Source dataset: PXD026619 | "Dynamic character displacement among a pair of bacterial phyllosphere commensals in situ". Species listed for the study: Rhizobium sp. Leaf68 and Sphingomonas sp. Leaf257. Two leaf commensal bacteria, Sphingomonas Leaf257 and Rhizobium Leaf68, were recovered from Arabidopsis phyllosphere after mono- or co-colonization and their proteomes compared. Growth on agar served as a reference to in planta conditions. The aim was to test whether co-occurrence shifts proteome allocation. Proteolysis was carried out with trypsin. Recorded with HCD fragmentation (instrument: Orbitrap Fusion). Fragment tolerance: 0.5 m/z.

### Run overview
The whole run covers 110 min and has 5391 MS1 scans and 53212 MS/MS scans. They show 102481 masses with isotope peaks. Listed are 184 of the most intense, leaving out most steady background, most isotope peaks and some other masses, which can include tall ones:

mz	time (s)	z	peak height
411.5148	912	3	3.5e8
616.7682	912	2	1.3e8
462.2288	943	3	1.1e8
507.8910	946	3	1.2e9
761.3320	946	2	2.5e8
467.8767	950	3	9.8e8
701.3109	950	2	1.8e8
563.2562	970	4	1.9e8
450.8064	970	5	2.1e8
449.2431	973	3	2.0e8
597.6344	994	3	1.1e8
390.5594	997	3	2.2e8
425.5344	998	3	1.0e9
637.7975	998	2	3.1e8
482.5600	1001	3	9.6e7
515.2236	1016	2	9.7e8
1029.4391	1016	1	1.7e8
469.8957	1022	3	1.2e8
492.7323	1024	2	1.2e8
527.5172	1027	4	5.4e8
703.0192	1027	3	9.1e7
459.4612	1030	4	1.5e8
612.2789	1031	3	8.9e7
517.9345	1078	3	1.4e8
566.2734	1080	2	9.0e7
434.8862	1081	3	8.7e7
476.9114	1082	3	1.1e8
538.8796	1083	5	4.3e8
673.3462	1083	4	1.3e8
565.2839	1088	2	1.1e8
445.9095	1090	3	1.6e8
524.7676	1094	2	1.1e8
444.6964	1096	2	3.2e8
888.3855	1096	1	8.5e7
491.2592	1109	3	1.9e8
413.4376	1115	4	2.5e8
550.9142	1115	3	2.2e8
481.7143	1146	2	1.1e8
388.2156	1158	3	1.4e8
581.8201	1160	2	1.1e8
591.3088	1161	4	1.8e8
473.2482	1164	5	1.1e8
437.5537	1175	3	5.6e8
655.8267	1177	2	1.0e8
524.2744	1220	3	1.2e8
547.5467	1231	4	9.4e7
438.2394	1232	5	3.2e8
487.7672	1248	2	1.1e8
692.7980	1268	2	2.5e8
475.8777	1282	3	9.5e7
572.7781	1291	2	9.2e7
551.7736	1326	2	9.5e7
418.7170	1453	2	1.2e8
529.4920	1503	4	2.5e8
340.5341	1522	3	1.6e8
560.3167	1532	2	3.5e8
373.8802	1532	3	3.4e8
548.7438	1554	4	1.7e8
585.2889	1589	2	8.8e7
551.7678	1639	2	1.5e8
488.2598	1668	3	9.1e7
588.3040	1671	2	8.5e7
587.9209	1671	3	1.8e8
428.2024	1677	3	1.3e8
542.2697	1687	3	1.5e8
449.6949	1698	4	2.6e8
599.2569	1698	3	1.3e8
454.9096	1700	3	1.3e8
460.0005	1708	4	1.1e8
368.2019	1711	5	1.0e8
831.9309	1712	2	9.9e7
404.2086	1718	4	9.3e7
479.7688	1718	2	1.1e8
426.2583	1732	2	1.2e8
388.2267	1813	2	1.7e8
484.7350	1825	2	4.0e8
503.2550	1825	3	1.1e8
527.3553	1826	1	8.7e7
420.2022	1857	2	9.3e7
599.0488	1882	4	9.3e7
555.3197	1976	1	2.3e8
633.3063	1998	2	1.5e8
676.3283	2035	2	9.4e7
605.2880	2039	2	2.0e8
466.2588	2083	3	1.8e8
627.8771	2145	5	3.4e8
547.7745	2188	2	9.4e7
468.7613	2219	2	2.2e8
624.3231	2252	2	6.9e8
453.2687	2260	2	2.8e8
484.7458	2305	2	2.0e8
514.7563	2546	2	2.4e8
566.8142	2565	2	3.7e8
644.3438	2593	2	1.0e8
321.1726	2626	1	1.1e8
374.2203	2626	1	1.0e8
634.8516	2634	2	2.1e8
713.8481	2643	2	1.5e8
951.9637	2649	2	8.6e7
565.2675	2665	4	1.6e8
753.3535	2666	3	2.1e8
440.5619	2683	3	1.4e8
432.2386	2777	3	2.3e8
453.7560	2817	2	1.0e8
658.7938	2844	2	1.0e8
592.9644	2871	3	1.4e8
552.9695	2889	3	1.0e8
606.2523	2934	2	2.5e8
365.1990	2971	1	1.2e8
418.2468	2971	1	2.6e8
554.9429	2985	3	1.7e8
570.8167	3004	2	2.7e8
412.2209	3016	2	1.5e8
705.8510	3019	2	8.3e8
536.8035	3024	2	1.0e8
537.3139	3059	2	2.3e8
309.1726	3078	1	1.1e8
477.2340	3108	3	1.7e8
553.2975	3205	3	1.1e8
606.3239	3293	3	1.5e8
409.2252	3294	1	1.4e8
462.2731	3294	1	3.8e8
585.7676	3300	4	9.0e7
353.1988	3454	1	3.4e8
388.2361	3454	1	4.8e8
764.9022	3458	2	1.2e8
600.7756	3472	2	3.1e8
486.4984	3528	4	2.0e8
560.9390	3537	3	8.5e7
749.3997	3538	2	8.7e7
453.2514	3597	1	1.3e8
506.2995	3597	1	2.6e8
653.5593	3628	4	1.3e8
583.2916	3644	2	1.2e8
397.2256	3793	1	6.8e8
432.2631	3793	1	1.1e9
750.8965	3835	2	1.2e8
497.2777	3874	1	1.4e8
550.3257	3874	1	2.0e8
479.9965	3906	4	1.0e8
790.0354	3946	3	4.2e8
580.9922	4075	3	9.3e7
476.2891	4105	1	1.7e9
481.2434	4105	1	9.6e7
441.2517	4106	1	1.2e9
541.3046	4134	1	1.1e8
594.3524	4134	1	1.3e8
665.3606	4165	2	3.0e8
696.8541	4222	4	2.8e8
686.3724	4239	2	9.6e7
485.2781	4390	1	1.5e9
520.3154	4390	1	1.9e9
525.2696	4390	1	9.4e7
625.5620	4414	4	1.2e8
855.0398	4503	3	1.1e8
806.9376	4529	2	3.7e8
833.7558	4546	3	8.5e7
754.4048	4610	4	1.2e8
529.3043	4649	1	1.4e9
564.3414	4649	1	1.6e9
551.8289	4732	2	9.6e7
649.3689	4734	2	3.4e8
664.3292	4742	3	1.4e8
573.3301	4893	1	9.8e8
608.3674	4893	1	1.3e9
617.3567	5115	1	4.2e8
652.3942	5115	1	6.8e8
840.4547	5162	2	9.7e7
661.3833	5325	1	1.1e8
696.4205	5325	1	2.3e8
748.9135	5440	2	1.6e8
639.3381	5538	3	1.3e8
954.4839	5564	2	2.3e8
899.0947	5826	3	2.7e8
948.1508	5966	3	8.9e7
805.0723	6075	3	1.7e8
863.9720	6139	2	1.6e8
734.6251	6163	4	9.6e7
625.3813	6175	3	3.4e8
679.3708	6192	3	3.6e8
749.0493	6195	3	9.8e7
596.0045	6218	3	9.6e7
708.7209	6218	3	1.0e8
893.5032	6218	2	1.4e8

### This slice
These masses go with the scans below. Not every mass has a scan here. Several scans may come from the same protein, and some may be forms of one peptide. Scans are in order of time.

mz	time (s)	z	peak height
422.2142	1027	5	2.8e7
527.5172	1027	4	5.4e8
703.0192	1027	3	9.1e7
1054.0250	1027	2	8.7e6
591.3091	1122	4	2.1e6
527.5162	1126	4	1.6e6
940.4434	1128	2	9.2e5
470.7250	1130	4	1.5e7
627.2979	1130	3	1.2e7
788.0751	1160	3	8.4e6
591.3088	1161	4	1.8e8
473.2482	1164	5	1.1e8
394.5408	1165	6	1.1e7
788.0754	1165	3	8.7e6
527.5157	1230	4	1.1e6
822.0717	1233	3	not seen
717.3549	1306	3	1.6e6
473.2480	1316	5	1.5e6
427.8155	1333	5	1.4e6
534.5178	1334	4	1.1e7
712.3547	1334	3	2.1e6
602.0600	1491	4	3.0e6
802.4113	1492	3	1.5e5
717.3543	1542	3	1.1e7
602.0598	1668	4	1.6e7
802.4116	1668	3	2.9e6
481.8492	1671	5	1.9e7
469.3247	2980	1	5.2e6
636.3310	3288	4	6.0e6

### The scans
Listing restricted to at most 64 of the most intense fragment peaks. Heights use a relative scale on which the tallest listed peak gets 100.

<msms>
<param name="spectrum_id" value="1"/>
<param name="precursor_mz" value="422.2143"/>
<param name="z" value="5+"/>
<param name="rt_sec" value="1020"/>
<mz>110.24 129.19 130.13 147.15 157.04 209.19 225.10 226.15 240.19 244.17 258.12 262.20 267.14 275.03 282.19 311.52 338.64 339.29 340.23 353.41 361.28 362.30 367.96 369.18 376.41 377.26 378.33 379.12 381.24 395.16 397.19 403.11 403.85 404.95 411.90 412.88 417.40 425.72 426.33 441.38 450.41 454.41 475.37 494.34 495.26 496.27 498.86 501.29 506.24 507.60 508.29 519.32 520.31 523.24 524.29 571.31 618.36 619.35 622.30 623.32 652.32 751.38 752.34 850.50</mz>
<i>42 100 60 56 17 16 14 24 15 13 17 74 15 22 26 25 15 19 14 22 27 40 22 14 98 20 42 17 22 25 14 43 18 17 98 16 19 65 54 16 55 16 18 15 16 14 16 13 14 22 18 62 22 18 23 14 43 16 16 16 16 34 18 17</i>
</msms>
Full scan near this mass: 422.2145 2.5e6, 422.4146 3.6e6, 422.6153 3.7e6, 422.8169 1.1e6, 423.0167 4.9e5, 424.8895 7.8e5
Top hit: VKEHQEVVGSDGSHVGTVDK (99%)
Protein: DUF2171 domain-containing protein (N4G62_07690, A0ABU5LPN5, Sphingomonas sanguinis)
Fragment annotation: 110.24 is H immonium, 129.19 is y(1)-H2O, 147.15 is y(1), 244.17 is y(2)-H2O, 262.20 is y(2), 339.29 is b(3)-H2O, 361.28 is y(3), 376.41 is b(6)^2, 378.33 is y(7)^2, 425.72 is b(7)^2, 450.41 is y(9)^2, 475.37 is b(8)^2, 494.34 is b(4), 501.29 is y(5)-H2O, 519.32 is y(5), 520.31 is y(5) 13C, 618.36 is y(6), 619.35 is y(6) 13C, 622.30 is b(5), 751.38 is b(6), 752.34 is b(6) 13C, 850.50 is b(7)

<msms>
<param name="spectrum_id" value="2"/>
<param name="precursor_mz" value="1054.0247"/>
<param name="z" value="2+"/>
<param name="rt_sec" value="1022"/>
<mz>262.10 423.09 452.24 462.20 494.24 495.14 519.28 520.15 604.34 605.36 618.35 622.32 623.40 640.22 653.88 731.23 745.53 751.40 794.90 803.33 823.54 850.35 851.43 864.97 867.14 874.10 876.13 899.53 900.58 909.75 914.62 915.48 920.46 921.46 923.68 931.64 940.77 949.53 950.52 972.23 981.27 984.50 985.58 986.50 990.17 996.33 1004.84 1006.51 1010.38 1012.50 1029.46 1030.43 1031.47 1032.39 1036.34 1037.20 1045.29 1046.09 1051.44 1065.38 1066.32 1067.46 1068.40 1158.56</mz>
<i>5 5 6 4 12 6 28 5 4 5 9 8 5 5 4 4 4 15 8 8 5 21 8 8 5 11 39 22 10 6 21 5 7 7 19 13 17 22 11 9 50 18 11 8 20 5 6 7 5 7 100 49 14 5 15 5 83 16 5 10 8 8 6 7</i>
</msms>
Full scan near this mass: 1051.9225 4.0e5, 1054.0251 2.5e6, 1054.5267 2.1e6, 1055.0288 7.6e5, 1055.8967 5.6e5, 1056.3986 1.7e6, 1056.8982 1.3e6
Same neutral mass as scan 1, at another charge and at about the same time. Recurring here: scan 1's b(4), b(5), b(6), b(7), y(2), y(5) and y(6).
Top hit: VKEHQEVVGSDGSHVGTVDK (99%)
Protein: DUF2171 domain-containing protein (N4G62_07690, A0ABU5LPN5, Sphingomonas sanguinis)
Fragment annotation: 262.10 is y(2), 462.20 is y(4), 494.24 is b(4), 519.28 is y(5), 520.15 is y(5) 13C, 604.34 is b(5)-H2O, 605.36 is b(5)-NH3, 618.35 is y(6), 622.32 is b(5), 751.40 is b(6), 850.35 is b(7), 851.43 is b(7) 13C, 874.10 is b(17)^2, 876.13 is y(17)^2, 899.53 is y(9), 900.58 is y(9) 13C, 923.68 is b(18)^2, 931.64 is y(18)-H2O^2 or b(8)-H2O, 940.77 is y(18)^2, 949.53 is b(8), 950.52 is b(8) 13C, 981.27 is b(19)^2, 1006.51 is b(9), 1045.29 is precursor-H2O^2, 1158.56 is y(12)

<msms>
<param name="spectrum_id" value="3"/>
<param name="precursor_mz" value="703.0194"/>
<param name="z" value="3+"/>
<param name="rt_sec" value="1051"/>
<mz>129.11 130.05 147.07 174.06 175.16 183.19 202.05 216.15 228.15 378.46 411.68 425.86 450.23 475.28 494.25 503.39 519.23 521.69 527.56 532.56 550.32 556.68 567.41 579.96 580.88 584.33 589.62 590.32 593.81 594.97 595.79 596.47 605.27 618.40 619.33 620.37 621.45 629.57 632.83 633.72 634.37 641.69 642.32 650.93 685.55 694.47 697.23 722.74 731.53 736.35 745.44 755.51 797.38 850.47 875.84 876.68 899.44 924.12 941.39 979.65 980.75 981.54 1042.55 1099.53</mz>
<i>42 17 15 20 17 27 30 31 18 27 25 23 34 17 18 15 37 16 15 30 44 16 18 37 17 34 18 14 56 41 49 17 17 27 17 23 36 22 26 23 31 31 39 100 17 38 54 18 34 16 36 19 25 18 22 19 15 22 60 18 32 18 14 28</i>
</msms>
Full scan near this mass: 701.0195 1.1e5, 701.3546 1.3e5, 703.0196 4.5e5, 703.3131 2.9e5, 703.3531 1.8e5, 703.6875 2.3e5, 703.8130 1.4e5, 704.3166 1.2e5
Same neutral mass as scan 1, in a different charge state. Shared peaks include that scan's b(7), b(7)^2, b(8)^2, y(1), y(5), y(6), y(7)^2 and y(9)^2.
Top hit: VKEHQEVVGSDGSHVGTVDK (99%)
Protein: DUF2171 domain-containing protein (N4G62_07690, A0ABU5LPN5, Sphingomonas sanguinis)
Fragment annotation: 129.11 is y(1)-H2O, 147.07 is y(1), 228.15 is b(2), 378.46 is y(7)^2, 425.86 is b(7)^2, 450.23 is y(9)^2, 475.28 is b(8)^2, 494.25 is b(4), 519.23 is y(5), 579.96 is y(12)^2, 584.33 is y(17)^3, 605.27 is b(5)-NH3 or b(11)^2, 618.40 is y(6), 629.57 is y(13)^2, 697.23 is precursor-H2O^3, 736.35 is b(14)-H2O^2, 745.44 is b(14)^2, 755.51 is y(7), 850.47 is b(7), 875.84 is y(17)^2, 899.44 is y(9), 980.75 is b(19)^2

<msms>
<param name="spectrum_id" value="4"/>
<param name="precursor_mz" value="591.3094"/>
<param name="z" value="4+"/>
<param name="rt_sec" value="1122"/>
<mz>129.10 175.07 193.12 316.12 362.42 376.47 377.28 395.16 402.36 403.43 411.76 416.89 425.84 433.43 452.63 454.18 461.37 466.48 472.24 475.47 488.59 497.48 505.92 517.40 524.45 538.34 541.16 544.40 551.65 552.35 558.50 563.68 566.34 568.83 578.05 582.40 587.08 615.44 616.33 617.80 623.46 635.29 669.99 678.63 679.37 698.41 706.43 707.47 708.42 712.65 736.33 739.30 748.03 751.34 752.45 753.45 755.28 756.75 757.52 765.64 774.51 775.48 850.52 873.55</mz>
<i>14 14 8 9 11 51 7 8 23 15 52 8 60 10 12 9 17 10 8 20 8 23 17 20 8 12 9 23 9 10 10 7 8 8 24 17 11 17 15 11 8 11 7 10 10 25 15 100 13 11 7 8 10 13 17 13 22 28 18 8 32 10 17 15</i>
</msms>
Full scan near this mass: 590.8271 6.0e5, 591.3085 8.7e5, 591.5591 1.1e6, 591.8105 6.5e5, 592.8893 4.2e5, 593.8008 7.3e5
Compared with scan 3, the neutral mass is about 255.17 Da heavier. Shared peaks include that scan's b(7), b(7)^2 and b(8)^2. Shifted by that mass, divided by the ion's charge: scan 3's y(1) to 402.36 (y(3) here), y(5) to 774.51 (y(7) here), y(6) to 873.55 (y(8) here), y(7)^2 to 505.92 (y(9)^2 here), y(9)^2 to 578.05 (y(11)^2 here).
Top hit: VKEHQEVVGSDGSHVGTVDKVR (99%)
Protein: DUF2171 domain-containing protein (N4G62_07690, A0ABU5LPN5, Sphingomonas sanguinis)
Fragment annotation: 175.07 is y(1), 376.47 is b(6)^2, 402.36 is y(3), 425.84 is b(7)^2, 472.24 is y(14)^3, 475.47 is b(8)^2, 505.92 is y(9)^2, 517.40 is y(4), 568.83 is y(11)-H2O^2, 578.05 is y(11)^2, 587.08 is precursor-H2O^4, 669.99 is y(13)-H2O^2, 707.47 is y(14)^2, 736.33 is b(14)-H2O^2, 751.34 is b(6), 774.51 is y(7), 775.48 is y(7) 13C, 850.52 is b(7), 873.55 is y(8)

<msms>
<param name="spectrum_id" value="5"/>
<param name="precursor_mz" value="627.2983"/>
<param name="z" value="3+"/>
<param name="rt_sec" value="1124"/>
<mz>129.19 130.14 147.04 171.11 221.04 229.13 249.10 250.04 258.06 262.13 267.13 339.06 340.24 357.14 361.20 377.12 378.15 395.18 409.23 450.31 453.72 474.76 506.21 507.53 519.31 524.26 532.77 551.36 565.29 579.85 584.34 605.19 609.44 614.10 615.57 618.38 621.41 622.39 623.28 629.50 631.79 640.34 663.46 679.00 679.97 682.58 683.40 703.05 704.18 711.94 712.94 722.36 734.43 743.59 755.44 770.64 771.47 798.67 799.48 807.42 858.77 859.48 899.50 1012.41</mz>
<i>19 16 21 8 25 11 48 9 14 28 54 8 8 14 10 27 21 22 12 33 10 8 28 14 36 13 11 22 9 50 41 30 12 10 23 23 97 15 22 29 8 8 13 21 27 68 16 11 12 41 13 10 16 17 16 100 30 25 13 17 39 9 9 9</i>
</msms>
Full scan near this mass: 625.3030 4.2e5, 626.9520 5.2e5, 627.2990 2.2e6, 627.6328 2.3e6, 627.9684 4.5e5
Compared with scan 2, this peptide measures about 227.16 Da lighter. Recurring here: that scan's y(2), y(5), y(6) and y(9). Moved by the same mass: that scan's b(4) to 267.13 (b(2) here), b(5) to 395.18 (b(3) here), b(6) to 524.26 (b(4) here), b(7) to 623.28 (b(5) here), b(8) to 722.36 (b(6) here).
Top hit: EHQEVVGSDGSHVGTVDK (99%)
Protein: DUF2171 domain-containing protein (N4G62_07690, A0ABU5LPN5, Sphingomonas sanguinis)
Fragment annotation: 147.04 is y(1), 249.10 is b(2)-H2O, 262.13 is y(2), 267.13 is b(2), 339.06 is y(10)^3, 361.20 is y(3), 395.18 is b(3), 450.31 is y(9)^2, 506.21 is b(4)-H2O, 519.31 is y(5), 524.26 is b(4), 551.36 is y(11)^2, 579.85 is y(12)^2, 584.34 is y(17)^3, 618.38 is y(6), 621.41 is precursor-H2O^3, 623.28 is b(5), 629.50 is y(13)^2, 631.79 is b(12)^2, 679.00 is y(14)^2, 722.36 is b(6), 743.59 is y(15)^2, 755.44 is y(7), 807.42 is y(16)^2, 899.50 is y(9)

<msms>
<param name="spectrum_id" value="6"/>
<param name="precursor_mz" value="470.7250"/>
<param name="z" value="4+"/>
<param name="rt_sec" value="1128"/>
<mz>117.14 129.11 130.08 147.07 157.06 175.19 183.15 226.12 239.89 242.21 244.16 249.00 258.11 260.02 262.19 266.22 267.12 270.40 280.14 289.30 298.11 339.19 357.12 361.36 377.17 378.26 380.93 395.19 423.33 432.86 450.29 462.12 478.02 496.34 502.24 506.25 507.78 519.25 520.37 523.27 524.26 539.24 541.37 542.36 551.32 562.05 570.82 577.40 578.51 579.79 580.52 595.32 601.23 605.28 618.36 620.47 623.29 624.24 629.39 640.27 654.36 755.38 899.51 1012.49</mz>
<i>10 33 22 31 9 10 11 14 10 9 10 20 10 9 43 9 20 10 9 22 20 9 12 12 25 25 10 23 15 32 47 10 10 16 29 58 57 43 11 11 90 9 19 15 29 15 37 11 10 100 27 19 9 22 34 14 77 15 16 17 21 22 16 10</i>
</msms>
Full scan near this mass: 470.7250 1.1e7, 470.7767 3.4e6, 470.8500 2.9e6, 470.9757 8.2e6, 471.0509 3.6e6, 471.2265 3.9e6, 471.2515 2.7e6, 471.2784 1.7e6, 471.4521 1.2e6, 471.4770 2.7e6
Same neutral mass as scan 5, in a different charge state and at about the same time. Recurring here: that scan's y(6), y(7), y(9), y(9)^2, y(10)^3, y(11)^2, y(12)^2 and y(13)^2.
Top hit: EHQEVVGSDGSHVGTVDK (99%)
Protein: DUF2171 domain-containing protein (N4G62_07690, A0ABU5LPN5, Sphingomonas sanguinis)
Fragment annotation: 129.11 is y(1)-H2O, 147.07 is y(1), 244.16 is y(2)-H2O, 262.19 is y(2), 267.12 is b(2), 339.19 is y(10)^3, 361.36 is y(3), 377.17 is b(3)-H2O, 395.19 is b(3), 450.29 is y(9)^2, 462.12 is y(4), 502.24 is y(5)-NH3, 506.25 is b(4)-H2O, 507.78 is y(10)^2, 519.25 is y(5), 520.37 is y(5) 13C, 524.26 is b(4), 551.32 is y(11)^2, 579.79 is y(12)^2, 595.32 is a(5), 605.28 is b(5)-H2O, 618.36 is y(6), 623.29 is b(5), 624.24 is b(5) 13C, 629.39 is y(13)^2, 755.38 is y(7), 899.51 is y(9)

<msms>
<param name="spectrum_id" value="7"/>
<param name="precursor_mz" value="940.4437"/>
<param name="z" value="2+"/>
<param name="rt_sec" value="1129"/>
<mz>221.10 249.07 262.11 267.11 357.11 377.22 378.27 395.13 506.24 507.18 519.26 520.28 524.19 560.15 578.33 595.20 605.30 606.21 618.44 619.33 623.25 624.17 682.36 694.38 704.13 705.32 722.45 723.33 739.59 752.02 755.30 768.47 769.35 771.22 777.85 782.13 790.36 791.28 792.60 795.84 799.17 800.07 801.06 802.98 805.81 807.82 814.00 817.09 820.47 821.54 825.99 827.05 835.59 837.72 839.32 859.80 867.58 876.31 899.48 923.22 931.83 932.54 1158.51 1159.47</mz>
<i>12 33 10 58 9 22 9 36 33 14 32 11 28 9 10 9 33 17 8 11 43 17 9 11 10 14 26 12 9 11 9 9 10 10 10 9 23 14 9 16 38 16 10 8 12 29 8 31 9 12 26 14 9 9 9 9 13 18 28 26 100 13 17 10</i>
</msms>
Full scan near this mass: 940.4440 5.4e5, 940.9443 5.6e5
Same neutral mass as scan 5, in a different charge state and at about the same time. Recurring here: scan 5's b(4), b(5), b(6), y(2), y(5), y(6), y(7) and y(9).
Top hit: EHQEVVGSDGSHVGTVDK (99%)
Protein: DUF2171 domain-containing protein (N4G62_07690, A0ABU5LPN5, Sphingomonas sanguinis)
Fragment annotation: 249.07 is b(2)-H2O, 262.11 is y(2), 267.11 is b(2), 377.22 is b(3)-H2O, 395.13 is b(3), 506.24 is b(4)-H2O, 519.26 is y(5), 520.28 is y(5) 13C, 524.19 is b(4), 595.20 is a(5), 605.30 is b(5)-H2O, 618.44 is y(6), 623.25 is b(5), 624.17 is b(5) 13C, 694.38 is a(6), 705.32 is b(6)-NH3, 722.45 is b(6), 723.33 is b(6) 13C, 755.30 is y(7), 899.48 is y(9), 931.83 is precursor-H2O^2, 1158.51 is y(12), 1159.47 is y(12) 13C

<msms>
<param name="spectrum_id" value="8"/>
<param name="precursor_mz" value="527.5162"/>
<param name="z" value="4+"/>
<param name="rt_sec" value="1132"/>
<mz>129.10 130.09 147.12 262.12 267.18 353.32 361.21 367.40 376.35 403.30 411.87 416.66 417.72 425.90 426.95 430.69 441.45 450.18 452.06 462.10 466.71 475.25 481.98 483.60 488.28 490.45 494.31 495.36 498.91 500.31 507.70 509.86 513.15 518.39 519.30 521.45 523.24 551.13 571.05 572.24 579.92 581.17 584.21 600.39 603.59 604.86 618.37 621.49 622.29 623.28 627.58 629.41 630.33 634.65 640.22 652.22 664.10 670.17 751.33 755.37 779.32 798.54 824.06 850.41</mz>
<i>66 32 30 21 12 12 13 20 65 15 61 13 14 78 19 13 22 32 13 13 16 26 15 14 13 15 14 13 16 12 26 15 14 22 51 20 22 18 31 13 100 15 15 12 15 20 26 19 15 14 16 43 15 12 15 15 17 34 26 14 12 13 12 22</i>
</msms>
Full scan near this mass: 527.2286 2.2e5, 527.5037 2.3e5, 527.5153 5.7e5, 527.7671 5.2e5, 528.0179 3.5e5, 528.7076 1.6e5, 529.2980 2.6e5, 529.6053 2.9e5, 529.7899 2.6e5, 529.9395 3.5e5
The same neutral mass as scan 1, in a different charge state, but 2 min later. Recurring here: scan 1's b(7)^2, b(8)^2, y(1), y(2), y(3), y(5), y(6) and y(9)^2.
Top hit: VKEHQEVVGSDGSHVGTVDK (99%)
Protein: DUF2171 domain-containing protein (N4G62_07690, A0ABU5LPN5, Sphingomonas sanguinis)
Fragment annotation: 129.10 is y(1)-H2O, 147.12 is y(1), 262.12 is y(2), 361.21 is y(3), 376.35 is b(6)^2, 425.90 is b(7)^2, 450.18 is y(9)^2, 462.10 is y(4), 475.25 is b(8)^2, 494.31 is b(4), 507.70 is y(10)^2, 519.30 is y(5), 579.92 is y(12)^2, 604.86 is b(11)^2, 618.37 is y(6), 629.41 is y(13)^2, 670.17 is y(19)^3, 751.33 is b(6), 755.37 is y(7), 850.41 is b(7)

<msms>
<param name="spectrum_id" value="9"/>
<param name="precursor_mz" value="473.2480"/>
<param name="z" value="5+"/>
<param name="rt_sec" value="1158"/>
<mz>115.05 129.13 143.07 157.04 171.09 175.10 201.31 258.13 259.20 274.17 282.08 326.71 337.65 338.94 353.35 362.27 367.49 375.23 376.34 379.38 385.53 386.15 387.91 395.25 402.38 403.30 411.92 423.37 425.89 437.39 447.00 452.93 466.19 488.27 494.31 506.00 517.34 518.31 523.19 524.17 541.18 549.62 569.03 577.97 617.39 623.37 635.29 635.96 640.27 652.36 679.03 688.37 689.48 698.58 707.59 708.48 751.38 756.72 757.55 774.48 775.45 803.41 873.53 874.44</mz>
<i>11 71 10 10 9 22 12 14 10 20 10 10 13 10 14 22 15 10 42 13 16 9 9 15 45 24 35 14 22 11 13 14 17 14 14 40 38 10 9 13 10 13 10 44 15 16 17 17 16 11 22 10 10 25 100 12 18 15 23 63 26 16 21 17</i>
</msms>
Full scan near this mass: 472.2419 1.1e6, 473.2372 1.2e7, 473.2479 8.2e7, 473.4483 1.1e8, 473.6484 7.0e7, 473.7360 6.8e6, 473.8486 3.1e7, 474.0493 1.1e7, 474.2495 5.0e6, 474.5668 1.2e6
The same neutral mass as scan 4, in a different charge state. Shared peaks include scan 4's y(1), y(3), y(4), y(7), y(8), y(9)^2, y(11)^2 and y(14)^2.
Top hit: VKEHQEVVGSDGSHVGTVDKVR (99%)
Protein: DUF2171 domain-containing protein (N4G62_07690, A0ABU5LPN5, Sphingomonas sanguinis)
Fragment annotation: 175.10 is y(1), 274.17 is y(2), 376.34 is b(6)^2, 387.91 is y(7)^2, 402.38 is y(3), 425.89 is b(7)^2, 437.39 is y(8)^2, 494.31 is b(4), 506.00 is y(9)^2, 517.34 is y(4), 518.31 is y(4) 13C, 577.97 is y(11)^2, 635.29 is y(12)^2, 679.03 is y(13)^2, 707.59 is y(14)^2, 751.38 is b(6), 774.48 is y(7), 775.45 is y(7) 13C, 873.53 is y(8)

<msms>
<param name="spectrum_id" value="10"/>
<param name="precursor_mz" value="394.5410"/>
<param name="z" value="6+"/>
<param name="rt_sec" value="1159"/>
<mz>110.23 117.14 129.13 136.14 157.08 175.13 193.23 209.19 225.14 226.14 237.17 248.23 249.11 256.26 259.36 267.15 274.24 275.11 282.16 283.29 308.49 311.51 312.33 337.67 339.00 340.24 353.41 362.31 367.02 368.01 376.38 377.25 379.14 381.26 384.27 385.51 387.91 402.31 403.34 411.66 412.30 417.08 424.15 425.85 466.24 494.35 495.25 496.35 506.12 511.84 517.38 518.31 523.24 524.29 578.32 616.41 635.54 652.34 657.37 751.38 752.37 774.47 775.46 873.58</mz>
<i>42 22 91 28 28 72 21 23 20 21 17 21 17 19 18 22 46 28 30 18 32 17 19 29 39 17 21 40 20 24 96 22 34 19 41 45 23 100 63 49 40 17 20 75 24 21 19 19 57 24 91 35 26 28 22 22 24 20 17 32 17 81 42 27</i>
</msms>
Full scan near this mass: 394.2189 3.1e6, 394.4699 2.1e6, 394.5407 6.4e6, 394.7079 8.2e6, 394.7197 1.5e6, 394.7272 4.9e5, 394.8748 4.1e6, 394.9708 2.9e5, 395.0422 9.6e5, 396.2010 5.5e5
Same neutral mass as scan 9, in a different charge state and at about the same time. Shared peaks include scan 9's y(2), y(3), y(4), y(7), y(7)^2, y(8), y(11)^2 and y(12)^2.
Top hit: VKEHQEVVGSDGSHVGTVDKVR (99%)
Protein: DUF2171 domain-containing protein (N4G62_07690, A0ABU5LPN5, Sphingomonas sanguinis)
Fragment annotation: 110.23 is H immonium, 175.13 is y(1), 259.36 is y(4)^2, 274.24 is y(2), 376.38 is b(6)^2, 384.27 is y(3)-H2O, 387.91 is y(7)^2, 402.31 is y(3), 425.85 is b(7)^2, 494.35 is b(4), 517.38 is y(4), 518.31 is y(4) 13C, 578.32 is y(11)^2, 616.41 is y(5), 635.54 is y(12)^2, 751.38 is b(6), 752.37 is b(6) 13C, 774.47 is y(7), 775.46 is y(7) 13C, 873.58 is y(8)

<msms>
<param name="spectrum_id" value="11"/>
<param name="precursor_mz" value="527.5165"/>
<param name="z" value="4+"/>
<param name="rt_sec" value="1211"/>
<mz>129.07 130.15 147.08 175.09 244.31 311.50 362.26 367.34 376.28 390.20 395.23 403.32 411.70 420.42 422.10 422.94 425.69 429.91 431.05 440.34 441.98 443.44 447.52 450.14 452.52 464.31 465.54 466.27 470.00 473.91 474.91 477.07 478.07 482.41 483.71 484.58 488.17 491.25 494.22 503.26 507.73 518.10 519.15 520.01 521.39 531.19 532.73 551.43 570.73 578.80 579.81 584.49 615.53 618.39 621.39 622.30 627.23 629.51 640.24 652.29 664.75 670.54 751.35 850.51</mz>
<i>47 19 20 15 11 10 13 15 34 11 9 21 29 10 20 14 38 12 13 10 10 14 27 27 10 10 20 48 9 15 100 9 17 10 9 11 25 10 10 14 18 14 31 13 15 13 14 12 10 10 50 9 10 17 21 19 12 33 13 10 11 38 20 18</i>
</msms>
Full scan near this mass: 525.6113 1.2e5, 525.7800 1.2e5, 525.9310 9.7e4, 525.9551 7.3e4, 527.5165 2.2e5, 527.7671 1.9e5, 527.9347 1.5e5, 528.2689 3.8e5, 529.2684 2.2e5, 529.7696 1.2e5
The same neutral mass as scan 3, in a different charge state, but 3 min later. Shared peaks include that scan's b(4), b(7), b(7)^2, y(1), y(5), y(6), y(12)^2 and y(13)^2.
Top hit: VKEHQEVVGSDGSHVGTVDK (99%)
Protein: DUF2171 domain-containing protein (N4G62_07690, A0ABU5LPN5, Sphingomonas sanguinis)
Fragment annotation: 129.07 is y(1)-H2O, 147.08 is y(1), 376.28 is b(6)^2, 425.69 is b(7)^2, 466.27 is a(4) or b(8)-H2O^2, 494.22 is b(4), 507.73 is y(10)^2, 519.15 is y(5), 520.01 is y(5) 13C, 551.43 is y(11)^2, 579.81 is y(12)^2, 618.39 is y(6), 629.51 is y(13)^2, 751.35 is b(6), 850.51 is b(7)

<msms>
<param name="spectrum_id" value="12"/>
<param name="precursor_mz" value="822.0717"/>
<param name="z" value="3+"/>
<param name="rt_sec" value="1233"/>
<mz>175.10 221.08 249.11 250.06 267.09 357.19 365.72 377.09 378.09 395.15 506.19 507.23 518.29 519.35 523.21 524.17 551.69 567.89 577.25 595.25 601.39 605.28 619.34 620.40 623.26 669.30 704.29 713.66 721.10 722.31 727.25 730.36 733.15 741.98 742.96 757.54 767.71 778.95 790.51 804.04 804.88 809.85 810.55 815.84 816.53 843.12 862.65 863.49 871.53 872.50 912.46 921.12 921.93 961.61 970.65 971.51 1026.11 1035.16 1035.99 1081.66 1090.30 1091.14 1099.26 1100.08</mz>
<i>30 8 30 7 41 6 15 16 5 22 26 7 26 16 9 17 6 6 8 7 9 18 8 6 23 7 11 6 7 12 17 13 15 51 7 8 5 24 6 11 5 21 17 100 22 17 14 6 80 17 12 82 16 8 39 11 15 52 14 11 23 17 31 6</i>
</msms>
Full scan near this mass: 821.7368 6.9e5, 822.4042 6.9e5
Top hit: EHQEVVGSDGSHVGTVDKVRGDR picked at isotope +1 (99%)
Protein: DUF2171 domain-containing protein (N4G62_07690, A0ABU5LPN5, Sphingomonas sanguinis)
Fragment annotation: 175.10 is y(1), 249.11 is b(2)-H2O, 267.09 is b(2), 365.72 is y(6)^2, 377.09 is b(3)-H2O, 395.15 is b(3), 506.19 is b(4)-H2O, 524.17 is b(4), 551.69 is y(10)^2, 595.25 is a(5), 601.39 is y(11)^2, 605.28 is b(5)-H2O, 623.26 is b(5), 704.29 is b(6)-H2O, 713.66 is y(13)^2, 722.31 is b(6), 730.36 is y(6), 733.15 is y(21)^3 or y(14)-H2O^2, 741.98 is y(14)^2, 778.95 is y(22)^3, 790.51 is y(15)-H2O^2, 809.85 is b(16)^2, 815.84 is precursor-H2O^3, 843.12 is y(16)^2, 862.65 is y(17)-H2O^2, 871.53 is y(17)^2, 921.12 is y(18)^2, 961.61 is y(19)-H2O^2, 970.65 is y(19)^2, 1026.11 is y(20)-H2O^2, 1035.16 is y(20)^2, 1099.26 is y(21)^2

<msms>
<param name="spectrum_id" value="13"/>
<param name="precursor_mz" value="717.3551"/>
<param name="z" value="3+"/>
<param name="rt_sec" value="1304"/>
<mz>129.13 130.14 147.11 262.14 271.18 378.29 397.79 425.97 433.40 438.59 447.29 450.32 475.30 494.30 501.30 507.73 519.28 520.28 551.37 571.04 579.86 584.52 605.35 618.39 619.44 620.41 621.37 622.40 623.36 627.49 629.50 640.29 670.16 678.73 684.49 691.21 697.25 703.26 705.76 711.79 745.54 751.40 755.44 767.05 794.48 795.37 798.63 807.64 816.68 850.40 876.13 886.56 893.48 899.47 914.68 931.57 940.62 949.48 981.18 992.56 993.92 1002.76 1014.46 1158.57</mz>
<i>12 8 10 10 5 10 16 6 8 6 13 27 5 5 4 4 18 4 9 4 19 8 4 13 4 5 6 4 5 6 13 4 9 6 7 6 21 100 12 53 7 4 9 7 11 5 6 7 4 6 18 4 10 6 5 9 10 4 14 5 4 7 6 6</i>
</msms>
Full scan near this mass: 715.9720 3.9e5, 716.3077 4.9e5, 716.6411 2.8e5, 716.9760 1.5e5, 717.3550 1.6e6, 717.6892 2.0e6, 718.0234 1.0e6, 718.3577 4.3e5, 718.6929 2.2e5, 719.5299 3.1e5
Relative to scan 11, this peptide measures about 43.01 Da heavier. Shared peaks include scan 11's y(1), y(5), y(6), y(10)^2, y(11)^2, y(12)^2 and y(13)^2. Moved by the same mass, divided by the ion's charge: that scan's b(6) to 794.48, b(6)^2 to 397.79, b(7) to 893.48, b(7)^2 to 447.29.
Top hit: (carb)-VKEHQEVVGSDGSHVGTVDK (70%)
Protein: DUF2171 domain-containing protein (N4G62_07690, A0ABU5LPN5, Sphingomonas sanguinis), if the peptide is right
Fragment annotation: 129.13 is y(1)-H2O, 147.11 is y(1), 262.14 is y(2), 271.18 is b(2), 378.29 is y(7)^2, 397.79 is b(6)^2, 447.29 is b(7)^2, 450.32 is y(9)^2, 501.30 is y(5)-H2O, 507.73 is y(10)^2, 519.28 is y(5), 551.37 is y(11)^2, 579.86 is y(12)^2, 618.39 is y(6), 619.44 is y(6) 13C, 629.50 is y(13)^2, 670.16 is y(19)^3 or y(14)-H2O^2, 711.79 is precursor-H2O^3, 755.44 is y(7), 767.05 is b(14)^2, 794.48 is b(6), 795.37 is b(6) 13C, 876.13 is y(17)^2, 893.48 is b(7), 899.47 is y(9), 931.57 is y(18)-H2O^2, 940.62 is y(18)^2, 992.56 is b(8), 1014.46 is y(10), 1158.57 is y(12)

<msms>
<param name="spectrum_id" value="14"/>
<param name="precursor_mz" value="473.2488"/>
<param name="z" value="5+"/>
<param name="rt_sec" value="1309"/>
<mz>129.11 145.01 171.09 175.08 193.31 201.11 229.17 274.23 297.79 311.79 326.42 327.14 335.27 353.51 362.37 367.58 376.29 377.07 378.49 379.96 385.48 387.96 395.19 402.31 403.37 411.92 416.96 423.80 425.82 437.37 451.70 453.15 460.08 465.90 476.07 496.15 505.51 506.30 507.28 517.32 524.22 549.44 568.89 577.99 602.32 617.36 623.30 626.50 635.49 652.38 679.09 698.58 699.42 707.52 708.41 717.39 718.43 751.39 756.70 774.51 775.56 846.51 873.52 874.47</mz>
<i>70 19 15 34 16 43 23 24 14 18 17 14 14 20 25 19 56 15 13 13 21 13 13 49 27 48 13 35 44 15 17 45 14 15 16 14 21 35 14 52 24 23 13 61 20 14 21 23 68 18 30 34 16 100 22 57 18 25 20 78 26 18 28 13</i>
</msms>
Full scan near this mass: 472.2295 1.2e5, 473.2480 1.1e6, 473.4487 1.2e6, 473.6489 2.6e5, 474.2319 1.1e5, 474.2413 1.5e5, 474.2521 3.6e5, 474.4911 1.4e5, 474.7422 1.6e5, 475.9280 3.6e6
The same neutral mass as scan 4, at another charge, but 3 min later. The peaks in common include scan 4's b(7)^2, y(1), y(3), y(4), y(7), y(8), y(11)^2 and y(14)^2.
Top hit: VKEHQEVVGSDGSHVGTVDKVR (99%)
Protein: DUF2171 domain-containing protein (N4G62_07690, A0ABU5LPN5, Sphingomonas sanguinis)
Fragment annotation: 175.08 is y(1), 274.23 is y(2), 311.79 is b(5)^2, 376.29 is b(6)^2, 387.96 is y(7)^2, 402.31 is y(3), 425.82 is b(7)^2, 437.37 is y(8)^2, 453.15 is y(13)^3, 517.32 is y(4), 549.44 is y(10)^2 or b(16)^3, 577.99 is y(11)^2, 635.49 is y(12)^2, 679.09 is y(13)^2, 707.52 is y(14)^2, 717.39 is y(6), 718.43 is y(6) 13C, 751.39 is b(6), 774.51 is y(7), 775.56 is y(7) 13C, 873.52 is y(8), 874.47 is y(8) 13C

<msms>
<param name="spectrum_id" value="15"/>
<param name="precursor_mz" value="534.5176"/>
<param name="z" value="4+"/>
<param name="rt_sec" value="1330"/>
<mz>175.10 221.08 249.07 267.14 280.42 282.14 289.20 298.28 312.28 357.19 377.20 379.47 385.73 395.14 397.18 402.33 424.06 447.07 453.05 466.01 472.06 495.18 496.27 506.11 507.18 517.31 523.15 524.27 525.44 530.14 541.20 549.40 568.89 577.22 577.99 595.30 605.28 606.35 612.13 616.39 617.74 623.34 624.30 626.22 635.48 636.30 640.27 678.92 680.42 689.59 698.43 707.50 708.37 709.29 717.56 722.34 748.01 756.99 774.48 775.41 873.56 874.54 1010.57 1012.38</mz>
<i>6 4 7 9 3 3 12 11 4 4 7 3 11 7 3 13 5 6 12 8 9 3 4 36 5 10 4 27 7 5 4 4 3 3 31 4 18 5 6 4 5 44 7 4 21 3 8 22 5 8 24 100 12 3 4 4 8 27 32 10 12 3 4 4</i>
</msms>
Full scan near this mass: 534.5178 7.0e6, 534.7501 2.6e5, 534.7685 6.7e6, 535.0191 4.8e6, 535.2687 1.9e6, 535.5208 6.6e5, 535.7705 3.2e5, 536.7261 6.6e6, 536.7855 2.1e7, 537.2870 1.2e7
Relative to scan 10, the neutral mass is about 227.16 Da lighter. The peaks in common include scan 10's y(1), y(3), y(4), y(5), y(7), y(8), y(11)^2 and y(12)^2. Shifted by that mass, divided by the ion's charge: that scan's b(4) to 267.14 (b(2) here), b(6) to 524.27 (b(4) here), b(7)^2 to 312.28 (b(5)^2 here).
Top hit: EHQEVVGSDGSHVGTVDKVR (99%)
Protein: DUF2171 domain-containing protein (N4G62_07690, A0ABU5LPN5, Sphingomonas sanguinis)
Fragment annotation: 175.10 is y(1), 267.14 is b(2), 312.28 is b(5)^2, 377.20 is b(3)-H2O, 385.73 is y(11)^3, 395.14 is b(3), 402.33 is y(3), 453.05 is y(13)^3, 472.06 is y(14)^3, 496.27 is a(4), 506.11 is y(9)^2, 517.31 is y(4), 524.27 is b(4), 525.44 is b(4) 13C, 549.40 is y(10)^2, 577.99 is y(11)^2, 595.30 is a(5), 605.28 is b(5)-H2O, 616.39 is y(5), 623.34 is b(5), 624.30 is b(5) 13C, 635.48 is y(12)^2, 678.92 is y(13)^2, 698.43 is y(14)-H2O^2, 707.50 is y(14)^2, 717.56 is y(6), 722.34 is b(6), 748.01 is y(15)-H2O^2, 756.99 is y(15)^2, 774.48 is y(7), 775.41 is y(7) 13C, 873.56 is y(8), 874.54 is y(8) 13C, 1010.57 is y(9)

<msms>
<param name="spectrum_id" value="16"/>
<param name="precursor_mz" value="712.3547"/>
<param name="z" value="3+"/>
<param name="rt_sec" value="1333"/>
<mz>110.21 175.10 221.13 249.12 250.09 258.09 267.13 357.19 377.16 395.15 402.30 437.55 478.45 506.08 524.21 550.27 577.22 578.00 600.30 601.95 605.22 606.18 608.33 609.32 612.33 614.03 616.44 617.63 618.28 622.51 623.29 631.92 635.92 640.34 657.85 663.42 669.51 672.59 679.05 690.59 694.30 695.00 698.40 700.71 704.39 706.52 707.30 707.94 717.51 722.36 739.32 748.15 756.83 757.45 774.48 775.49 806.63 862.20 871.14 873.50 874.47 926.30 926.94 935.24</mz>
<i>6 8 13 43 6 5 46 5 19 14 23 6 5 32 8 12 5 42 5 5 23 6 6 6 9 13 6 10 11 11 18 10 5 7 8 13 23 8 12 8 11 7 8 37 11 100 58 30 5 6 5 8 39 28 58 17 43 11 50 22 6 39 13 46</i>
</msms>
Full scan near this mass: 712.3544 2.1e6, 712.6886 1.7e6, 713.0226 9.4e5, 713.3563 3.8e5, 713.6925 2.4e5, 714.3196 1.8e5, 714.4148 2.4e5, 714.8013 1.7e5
The same neutral mass as scan 15, in a different charge state and at about the same time. The peaks in common include scan 15's y(3), y(5), y(6), y(7), y(8), y(11)^2, y(13)^2 and y(15)^2.
Top hit: EHQEVVGSDGSHVGTVDKVR (99%)
Protein: DUF2171 domain-containing protein (N4G62_07690, A0ABU5LPN5, Sphingomonas sanguinis)
Fragment annotation: 110.21 is H immonium, 175.10 is y(1), 249.12 is b(2)-H2O, 267.13 is b(2), 377.16 is b(3)-H2O, 395.15 is b(3), 402.30 is y(3), 524.21 is b(4), 578.00 is y(11)^2, 605.22 is b(5)-H2O, 616.44 is y(5), 623.29 is b(5), 631.92 is b(12)^2, 669.51 is y(19)^3, 679.05 is y(13)^2, 698.40 is y(14)-H2O^2, 704.39 is b(6)-H2O, 706.52 is precursor-H2O^3, 717.51 is y(6), 722.36 is b(6), 756.83 is y(15)^2, 774.48 is y(7), 775.49 is y(7) 13C, 806.63 is y(16)^2, 862.20 is y(17)-H2O^2, 871.14 is y(17)^2, 873.50 is y(8), 874.47 is y(8) 13C, 935.24 is y(18)^2

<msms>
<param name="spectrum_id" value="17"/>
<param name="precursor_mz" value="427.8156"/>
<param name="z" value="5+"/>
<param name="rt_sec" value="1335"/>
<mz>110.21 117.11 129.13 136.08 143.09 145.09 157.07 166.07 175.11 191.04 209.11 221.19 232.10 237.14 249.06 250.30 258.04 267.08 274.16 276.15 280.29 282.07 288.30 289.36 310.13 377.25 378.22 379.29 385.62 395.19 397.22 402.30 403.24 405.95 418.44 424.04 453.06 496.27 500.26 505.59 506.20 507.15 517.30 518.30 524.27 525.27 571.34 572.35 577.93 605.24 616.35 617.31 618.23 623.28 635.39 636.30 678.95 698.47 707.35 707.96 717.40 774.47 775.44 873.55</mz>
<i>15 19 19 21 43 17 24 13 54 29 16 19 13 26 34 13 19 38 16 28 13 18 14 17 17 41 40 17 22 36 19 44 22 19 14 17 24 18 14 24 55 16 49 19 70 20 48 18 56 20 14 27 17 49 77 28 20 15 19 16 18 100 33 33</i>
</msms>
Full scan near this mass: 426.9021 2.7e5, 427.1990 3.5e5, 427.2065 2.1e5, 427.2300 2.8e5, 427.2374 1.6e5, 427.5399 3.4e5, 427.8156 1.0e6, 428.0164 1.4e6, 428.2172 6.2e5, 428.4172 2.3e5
The same neutral mass as scan 15, at another charge and at about the same time. Recurring here: scan 15's y(5), y(6), y(7), y(8), y(11)^2, y(12)^2, y(13)^2 and y(14)^2.
Top hit: EHQEVVGSDGSHVGTVDKVR (99%)
Protein: DUF2171 domain-containing protein (N4G62_07690, A0ABU5LPN5, Sphingomonas sanguinis)
Fragment annotation: 110.21 is H immonium, 175.11 is y(1), 267.08 is b(2), 274.16 is y(2), 395.19 is b(3), 402.30 is y(3), 496.27 is a(4), 500.26 is y(4)-NH3, 517.30 is y(4), 518.30 is y(4) 13C, 524.27 is b(4), 525.27 is b(4) 13C, 577.93 is y(11)^2, 616.35 is y(5), 623.28 is b(5), 635.39 is y(12)^2, 678.95 is y(13)^2, 707.35 is y(14)^2, 717.40 is y(6), 774.47 is y(7), 775.44 is y(7) 13C, 873.55 is y(8)

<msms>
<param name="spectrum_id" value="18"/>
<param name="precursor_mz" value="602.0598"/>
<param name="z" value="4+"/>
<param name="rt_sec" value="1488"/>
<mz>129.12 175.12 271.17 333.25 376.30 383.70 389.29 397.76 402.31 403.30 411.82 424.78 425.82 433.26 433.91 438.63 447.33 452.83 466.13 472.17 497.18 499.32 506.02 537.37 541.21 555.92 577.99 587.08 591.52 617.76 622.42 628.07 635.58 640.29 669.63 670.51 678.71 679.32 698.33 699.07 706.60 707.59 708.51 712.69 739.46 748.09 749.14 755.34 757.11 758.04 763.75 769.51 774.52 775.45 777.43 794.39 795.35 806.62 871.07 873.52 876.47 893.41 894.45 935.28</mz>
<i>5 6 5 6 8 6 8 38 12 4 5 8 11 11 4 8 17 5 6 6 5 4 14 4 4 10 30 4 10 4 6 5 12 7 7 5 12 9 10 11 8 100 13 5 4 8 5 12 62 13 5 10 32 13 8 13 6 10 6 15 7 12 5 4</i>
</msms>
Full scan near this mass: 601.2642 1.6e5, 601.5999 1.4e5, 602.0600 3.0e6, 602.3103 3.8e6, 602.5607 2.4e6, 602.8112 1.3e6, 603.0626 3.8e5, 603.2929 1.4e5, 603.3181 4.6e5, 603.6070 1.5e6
Against scan 4, the neutral mass is about 43.00 Da heavier. Recurring here: that scan's y(1), y(3), y(7), y(8), y(11)^2 and y(14)^2. Moved by the same mass, divided by the ion's charge: that scan's b(6) to 794.39, b(6)^2 to 397.76, b(7) to 893.41, b(7)^2 to 447.33.
Top hit: (carb)-VKEHQEVVGSDGSHVGTVDKVR (80%)
Protein: DUF2171 domain-containing protein (N4G62_07690, A0ABU5LPN5, Sphingomonas sanguinis), if the peptide is right
Fragment annotation: 175.12 is y(1), 271.17 is b(2), 333.25 is b(5)^2, 397.76 is b(6)^2, 402.31 is y(3), 403.30 is y(3) 13C, 447.33 is b(7)^2, 499.32 is y(4)-H2O, 537.37 is b(4), 577.99 is y(11)^2, 635.58 is y(12)^2, 678.71 is y(13)^2, 698.33 is b(13)^2 or y(14)-H2O^2, 707.59 is y(14)^2, 748.09 is y(15)-H2O^2, 755.34 is y(21)^3, 757.11 is y(15)^2, 774.52 is y(7), 775.45 is y(7) 13C, 777.43 is b(6)-NH3, 794.39 is b(6), 795.35 is b(6) 13C, 806.62 is y(16)^2, 871.07 is y(17)^2, 873.52 is y(8), 876.47 is b(7)-NH3, 893.41 is b(7), 894.45 is b(7) 13C

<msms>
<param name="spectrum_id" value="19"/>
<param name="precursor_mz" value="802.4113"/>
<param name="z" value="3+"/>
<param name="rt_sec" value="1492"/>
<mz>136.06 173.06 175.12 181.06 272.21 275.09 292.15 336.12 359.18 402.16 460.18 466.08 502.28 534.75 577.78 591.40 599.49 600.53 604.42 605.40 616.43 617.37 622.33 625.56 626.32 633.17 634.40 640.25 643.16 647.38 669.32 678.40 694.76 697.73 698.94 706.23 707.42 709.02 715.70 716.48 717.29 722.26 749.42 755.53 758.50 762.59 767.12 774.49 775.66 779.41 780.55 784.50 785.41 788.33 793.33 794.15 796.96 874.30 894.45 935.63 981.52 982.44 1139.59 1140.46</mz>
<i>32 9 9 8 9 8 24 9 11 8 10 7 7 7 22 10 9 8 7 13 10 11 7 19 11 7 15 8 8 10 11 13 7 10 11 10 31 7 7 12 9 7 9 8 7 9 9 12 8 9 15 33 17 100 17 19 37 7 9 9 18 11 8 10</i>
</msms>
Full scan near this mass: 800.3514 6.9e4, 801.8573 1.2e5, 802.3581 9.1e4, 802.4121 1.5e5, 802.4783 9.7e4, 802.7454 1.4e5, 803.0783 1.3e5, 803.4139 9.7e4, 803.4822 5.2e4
Compared with scan 4, the neutral mass is about 43.00 Da heavier. The peaks in common include scan 4's y(1), y(3), y(7), y(11)^2 and y(14)^2.
Top hit: (carb)-VKEHQEVVGSDGSHVGTVDKVR (50%)
Protein: DUF2171 domain-containing protein (N4G62_07690, A0ABU5LPN5, Sphingomonas sanguinis), if the peptide is right
Fragment annotation: 136.06 is b(2)^2, 175.12 is y(1), 359.18 is y(6)^2, 402.16 is y(3), 577.78 is y(11)^2, 616.43 is y(5), 617.37 is b(11)-H2O^2, 647.38 is b(5)-H2O, 707.42 is y(14)^2, 767.12 is b(14)^2, 774.49 is y(7)

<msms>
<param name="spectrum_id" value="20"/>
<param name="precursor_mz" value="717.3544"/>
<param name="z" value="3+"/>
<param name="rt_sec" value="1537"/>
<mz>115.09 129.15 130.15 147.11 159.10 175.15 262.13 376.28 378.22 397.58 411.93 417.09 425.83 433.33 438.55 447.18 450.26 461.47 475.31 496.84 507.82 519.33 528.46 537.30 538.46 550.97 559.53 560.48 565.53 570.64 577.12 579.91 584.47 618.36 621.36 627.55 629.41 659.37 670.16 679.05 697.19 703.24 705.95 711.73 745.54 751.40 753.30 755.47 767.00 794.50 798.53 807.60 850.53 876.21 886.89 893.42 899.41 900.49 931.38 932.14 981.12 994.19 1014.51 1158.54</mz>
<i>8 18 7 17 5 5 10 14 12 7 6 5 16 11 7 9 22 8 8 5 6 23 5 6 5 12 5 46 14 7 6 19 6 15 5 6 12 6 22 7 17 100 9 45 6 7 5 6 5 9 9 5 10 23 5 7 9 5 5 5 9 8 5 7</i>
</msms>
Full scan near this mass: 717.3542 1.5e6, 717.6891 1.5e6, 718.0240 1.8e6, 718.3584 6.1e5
Compared with scan 11, the neutral mass is about 43.00 Da heavier. Recurring here: scan 11's y(1), y(5), y(6), y(10)^2, y(12)^2 and y(13)^2. Shifted by that mass: scan 11's b(4) to 537.30, b(6) to 794.50, b(7) to 893.42.
Top hit: (carb)-VKEHQEVVGSDGSHVGTVDK (75%)
Protein: DUF2171 domain-containing protein (N4G62_07690, A0ABU5LPN5, Sphingomonas sanguinis), if the peptide is right
Fragment annotation: 115.09 is a(1), 129.15 is y(1)-H2O, 147.11 is y(1), 262.13 is y(2), 378.22 is y(7)^2, 447.18 is b(7)^2 or y(14)-H2O^3, 450.26 is y(9)^2, 496.84 is b(8)^2, 507.82 is y(10)^2, 519.33 is y(5), 537.30 is b(4), 579.91 is y(12)^2, 618.36 is y(6), 629.41 is y(13)^2, 670.16 is y(19)^3 or y(14)-H2O^2, 679.05 is y(14)^2, 711.73 is precursor-H2O^3, 755.47 is y(7), 767.00 is b(14)^2, 794.50 is b(6), 798.53 is y(16)-H2O^2, 876.21 is y(17)^2, 893.42 is b(7), 899.41 is y(9), 900.49 is y(9) 13C, 1014.51 is y(10), 1158.54 is y(12)

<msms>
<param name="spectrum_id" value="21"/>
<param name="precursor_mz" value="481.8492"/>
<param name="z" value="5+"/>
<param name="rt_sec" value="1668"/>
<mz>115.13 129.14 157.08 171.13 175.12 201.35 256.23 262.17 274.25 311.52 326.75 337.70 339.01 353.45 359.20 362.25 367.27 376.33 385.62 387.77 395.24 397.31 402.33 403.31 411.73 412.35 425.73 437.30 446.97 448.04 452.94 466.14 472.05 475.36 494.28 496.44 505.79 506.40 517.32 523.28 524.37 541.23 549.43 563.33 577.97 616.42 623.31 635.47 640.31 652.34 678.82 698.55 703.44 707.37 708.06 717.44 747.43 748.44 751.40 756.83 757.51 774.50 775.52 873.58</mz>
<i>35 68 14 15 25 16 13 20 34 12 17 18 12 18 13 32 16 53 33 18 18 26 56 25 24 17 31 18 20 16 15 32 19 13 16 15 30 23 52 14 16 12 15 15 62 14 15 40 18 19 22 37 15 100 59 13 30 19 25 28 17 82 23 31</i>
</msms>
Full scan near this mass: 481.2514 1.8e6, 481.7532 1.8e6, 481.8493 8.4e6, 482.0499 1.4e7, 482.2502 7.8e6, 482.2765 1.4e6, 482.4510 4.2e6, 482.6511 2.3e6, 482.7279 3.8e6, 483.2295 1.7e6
Top hit: none found

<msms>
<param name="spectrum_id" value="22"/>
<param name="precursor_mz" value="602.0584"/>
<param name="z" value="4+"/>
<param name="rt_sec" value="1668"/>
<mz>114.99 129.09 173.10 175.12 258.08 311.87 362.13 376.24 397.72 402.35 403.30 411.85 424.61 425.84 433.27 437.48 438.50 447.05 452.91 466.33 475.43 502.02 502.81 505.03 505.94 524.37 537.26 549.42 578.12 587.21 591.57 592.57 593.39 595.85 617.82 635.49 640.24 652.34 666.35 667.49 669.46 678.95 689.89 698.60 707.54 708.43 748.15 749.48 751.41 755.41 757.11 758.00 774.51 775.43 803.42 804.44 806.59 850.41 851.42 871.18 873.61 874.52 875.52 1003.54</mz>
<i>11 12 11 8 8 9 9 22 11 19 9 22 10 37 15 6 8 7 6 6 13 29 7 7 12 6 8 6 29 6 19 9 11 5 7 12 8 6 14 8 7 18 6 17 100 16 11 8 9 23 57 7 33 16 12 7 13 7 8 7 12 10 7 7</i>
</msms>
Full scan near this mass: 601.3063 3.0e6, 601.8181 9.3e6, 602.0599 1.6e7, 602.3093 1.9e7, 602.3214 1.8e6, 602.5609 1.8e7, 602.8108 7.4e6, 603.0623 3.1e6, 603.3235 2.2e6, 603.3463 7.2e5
Against scan 4, this peptide measures about 43.00 Da heavier. Recurring here: that scan's y(1), y(3), y(7), y(8), y(11)^2 and y(14)^2. Moved by the same mass, divided by the ion's charge: that scan's b(6)^2 to 397.72.
Top hit: (carb)-VKEHQEVVGSDGSHVGTVDKVR (60%)
Protein: DUF2171 domain-containing protein (N4G62_07690, A0ABU5LPN5, Sphingomonas sanguinis), if the peptide is right
Fragment annotation: 175.12 is y(1), 397.72 is b(6)^2, 402.35 is y(3), 437.48 is y(8)^2, 505.94 is y(9)^2 or b(14)-H2O^3, 537.26 is b(4), 549.42 is y(10)^2, 578.12 is y(11)^2, 635.49 is y(12)^2, 678.95 is y(13)^2, 698.60 is b(13)^2 or y(14)-H2O^2, 707.54 is y(14)^2, 755.41 is y(21)^3, 757.11 is y(15)^2, 774.51 is y(7), 775.43 is y(7) 13C, 806.59 is y(16)^2, 871.18 is y(17)^2, 873.61 is y(8), 1003.54 is y(19)^2

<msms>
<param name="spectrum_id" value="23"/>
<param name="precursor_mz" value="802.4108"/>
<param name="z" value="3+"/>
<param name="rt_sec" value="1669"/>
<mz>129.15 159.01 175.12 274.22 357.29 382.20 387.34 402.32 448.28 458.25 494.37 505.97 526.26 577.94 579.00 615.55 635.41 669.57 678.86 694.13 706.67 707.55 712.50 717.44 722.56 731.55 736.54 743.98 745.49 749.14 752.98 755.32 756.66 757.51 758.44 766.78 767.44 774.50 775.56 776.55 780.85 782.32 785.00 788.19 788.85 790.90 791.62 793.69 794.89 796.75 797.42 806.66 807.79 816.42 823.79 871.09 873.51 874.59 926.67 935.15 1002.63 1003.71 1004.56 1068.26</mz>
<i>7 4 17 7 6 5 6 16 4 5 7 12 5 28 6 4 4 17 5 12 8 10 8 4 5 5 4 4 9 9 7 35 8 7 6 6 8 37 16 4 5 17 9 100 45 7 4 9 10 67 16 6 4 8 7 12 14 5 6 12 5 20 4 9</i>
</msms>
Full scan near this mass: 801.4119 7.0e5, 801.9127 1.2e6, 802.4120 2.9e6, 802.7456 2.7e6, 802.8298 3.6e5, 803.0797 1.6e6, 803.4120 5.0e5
Top hit: no confident match

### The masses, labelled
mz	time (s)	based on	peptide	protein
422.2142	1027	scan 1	VKEHQEVVGSDGSHVGTVDK	DUF2171 domain-containing protein (A0ABU5LPN5)
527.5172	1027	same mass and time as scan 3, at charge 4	VKEHQEVVGSDGSHVGTVDK	DUF2171 domain-containing protein (A0ABU5LPN5)
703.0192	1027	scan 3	VKEHQEVVGSDGSHVGTVDK	DUF2171 domain-containing protein (A0ABU5LPN5)
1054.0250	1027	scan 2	VKEHQEVVGSDGSHVGTVDK	DUF2171 domain-containing protein (A0ABU5LPN5)
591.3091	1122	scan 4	VKEHQEVVGSDGSHVGTVDKVR	DUF2171 domain-containing protein (A0ABU5LPN5)
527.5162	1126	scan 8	VKEHQEVVGSDGSHVGTVDK	DUF2171 domain-containing protein (A0ABU5LPN5)
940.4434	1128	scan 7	EHQEVVGSDGSHVGTVDK	DUF2171 domain-containing protein (A0ABU5LPN5)
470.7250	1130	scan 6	EHQEVVGSDGSHVGTVDK	DUF2171 domain-containing protein (A0ABU5LPN5)
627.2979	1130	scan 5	EHQEVVGSDGSHVGTVDK	DUF2171 domain-containing protein (A0ABU5LPN5)
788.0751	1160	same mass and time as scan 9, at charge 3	VKEHQEVVGSDGSHVGTVDKVR	DUF2171 domain-containing protein (A0ABU5LPN5)
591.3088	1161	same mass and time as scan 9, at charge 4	VKEHQEVVGSDGSHVGTVDKVR	DUF2171 domain-containing protein (A0ABU5LPN5)
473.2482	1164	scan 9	VKEHQEVVGSDGSHVGTVDKVR	DUF2171 domain-containing protein (A0ABU5LPN5)
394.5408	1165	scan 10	VKEHQEVVGSDGSHVGTVDKVR	DUF2171 domain-containing protein (A0ABU5LPN5)
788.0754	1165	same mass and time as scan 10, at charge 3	VKEHQEVVGSDGSHVGTVDKVR	DUF2171 domain-containing protein (A0ABU5LPN5)
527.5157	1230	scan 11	VKEHQEVVGSDGSHVGTVDK	DUF2171 domain-containing protein (A0ABU5LPN5)
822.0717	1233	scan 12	EHQEVVGSDGSHVGTVDKVRGDR picked at isotope +1	DUF2171 domain-containing protein (A0ABU5LPN5)
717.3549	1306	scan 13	(carb)-VKEHQEVVGSDGSHVGTVDK (uncertain)	DUF2171 domain-containing protein (A0ABU5LPN5), if the peptide is right
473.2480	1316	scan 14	VKEHQEVVGSDGSHVGTVDKVR	DUF2171 domain-containing protein (A0ABU5LPN5)
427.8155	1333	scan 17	EHQEVVGSDGSHVGTVDKVR	DUF2171 domain-containing protein (A0ABU5LPN5)
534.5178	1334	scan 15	EHQEVVGSDGSHVGTVDKVR	DUF2171 domain-containing protein (A0ABU5LPN5)
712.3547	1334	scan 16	EHQEVVGSDGSHVGTVDKVR	DUF2171 domain-containing protein (A0ABU5LPN5)
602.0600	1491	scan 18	(carb)-VKEHQEVVGSDGSHVGTVDKVR (uncertain)	DUF2171 domain-containing protein (A0ABU5LPN5), if the peptide is right
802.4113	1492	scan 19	(carb)-VKEHQEVVGSDGSHVGTVDKVR (uncertain)	DUF2171 domain-containing protein (A0ABU5LPN5), if the peptide is right
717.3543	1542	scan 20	(carb)-VKEHQEVVGSDGSHVGTVDK (uncertain)	DUF2171 domain-containing protein (A0ABU5LPN5), if the peptide is right
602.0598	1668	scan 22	(carb)-VKEHQEVVGSDGSHVGTVDKVR (uncertain)	DUF2171 domain-containing protein (A0ABU5LPN5), if the peptide is right
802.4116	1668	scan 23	no label	-
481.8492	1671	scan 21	no label	-
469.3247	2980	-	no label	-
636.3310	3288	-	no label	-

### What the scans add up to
- Scans 1, 2, 3, 4, 5, 6, 7, 8, 9, 10, 11, 12, 14, 15, 16 and 17: 5 peptides of DUF2171 domain-containing protein (N4G62_07690, A0ABU5LPN5, Sphingomonas sanguinis). These scans cover residues 281-305 of its 433 residues. Scans 13, 18, 19, 20 and 22 may belong here too.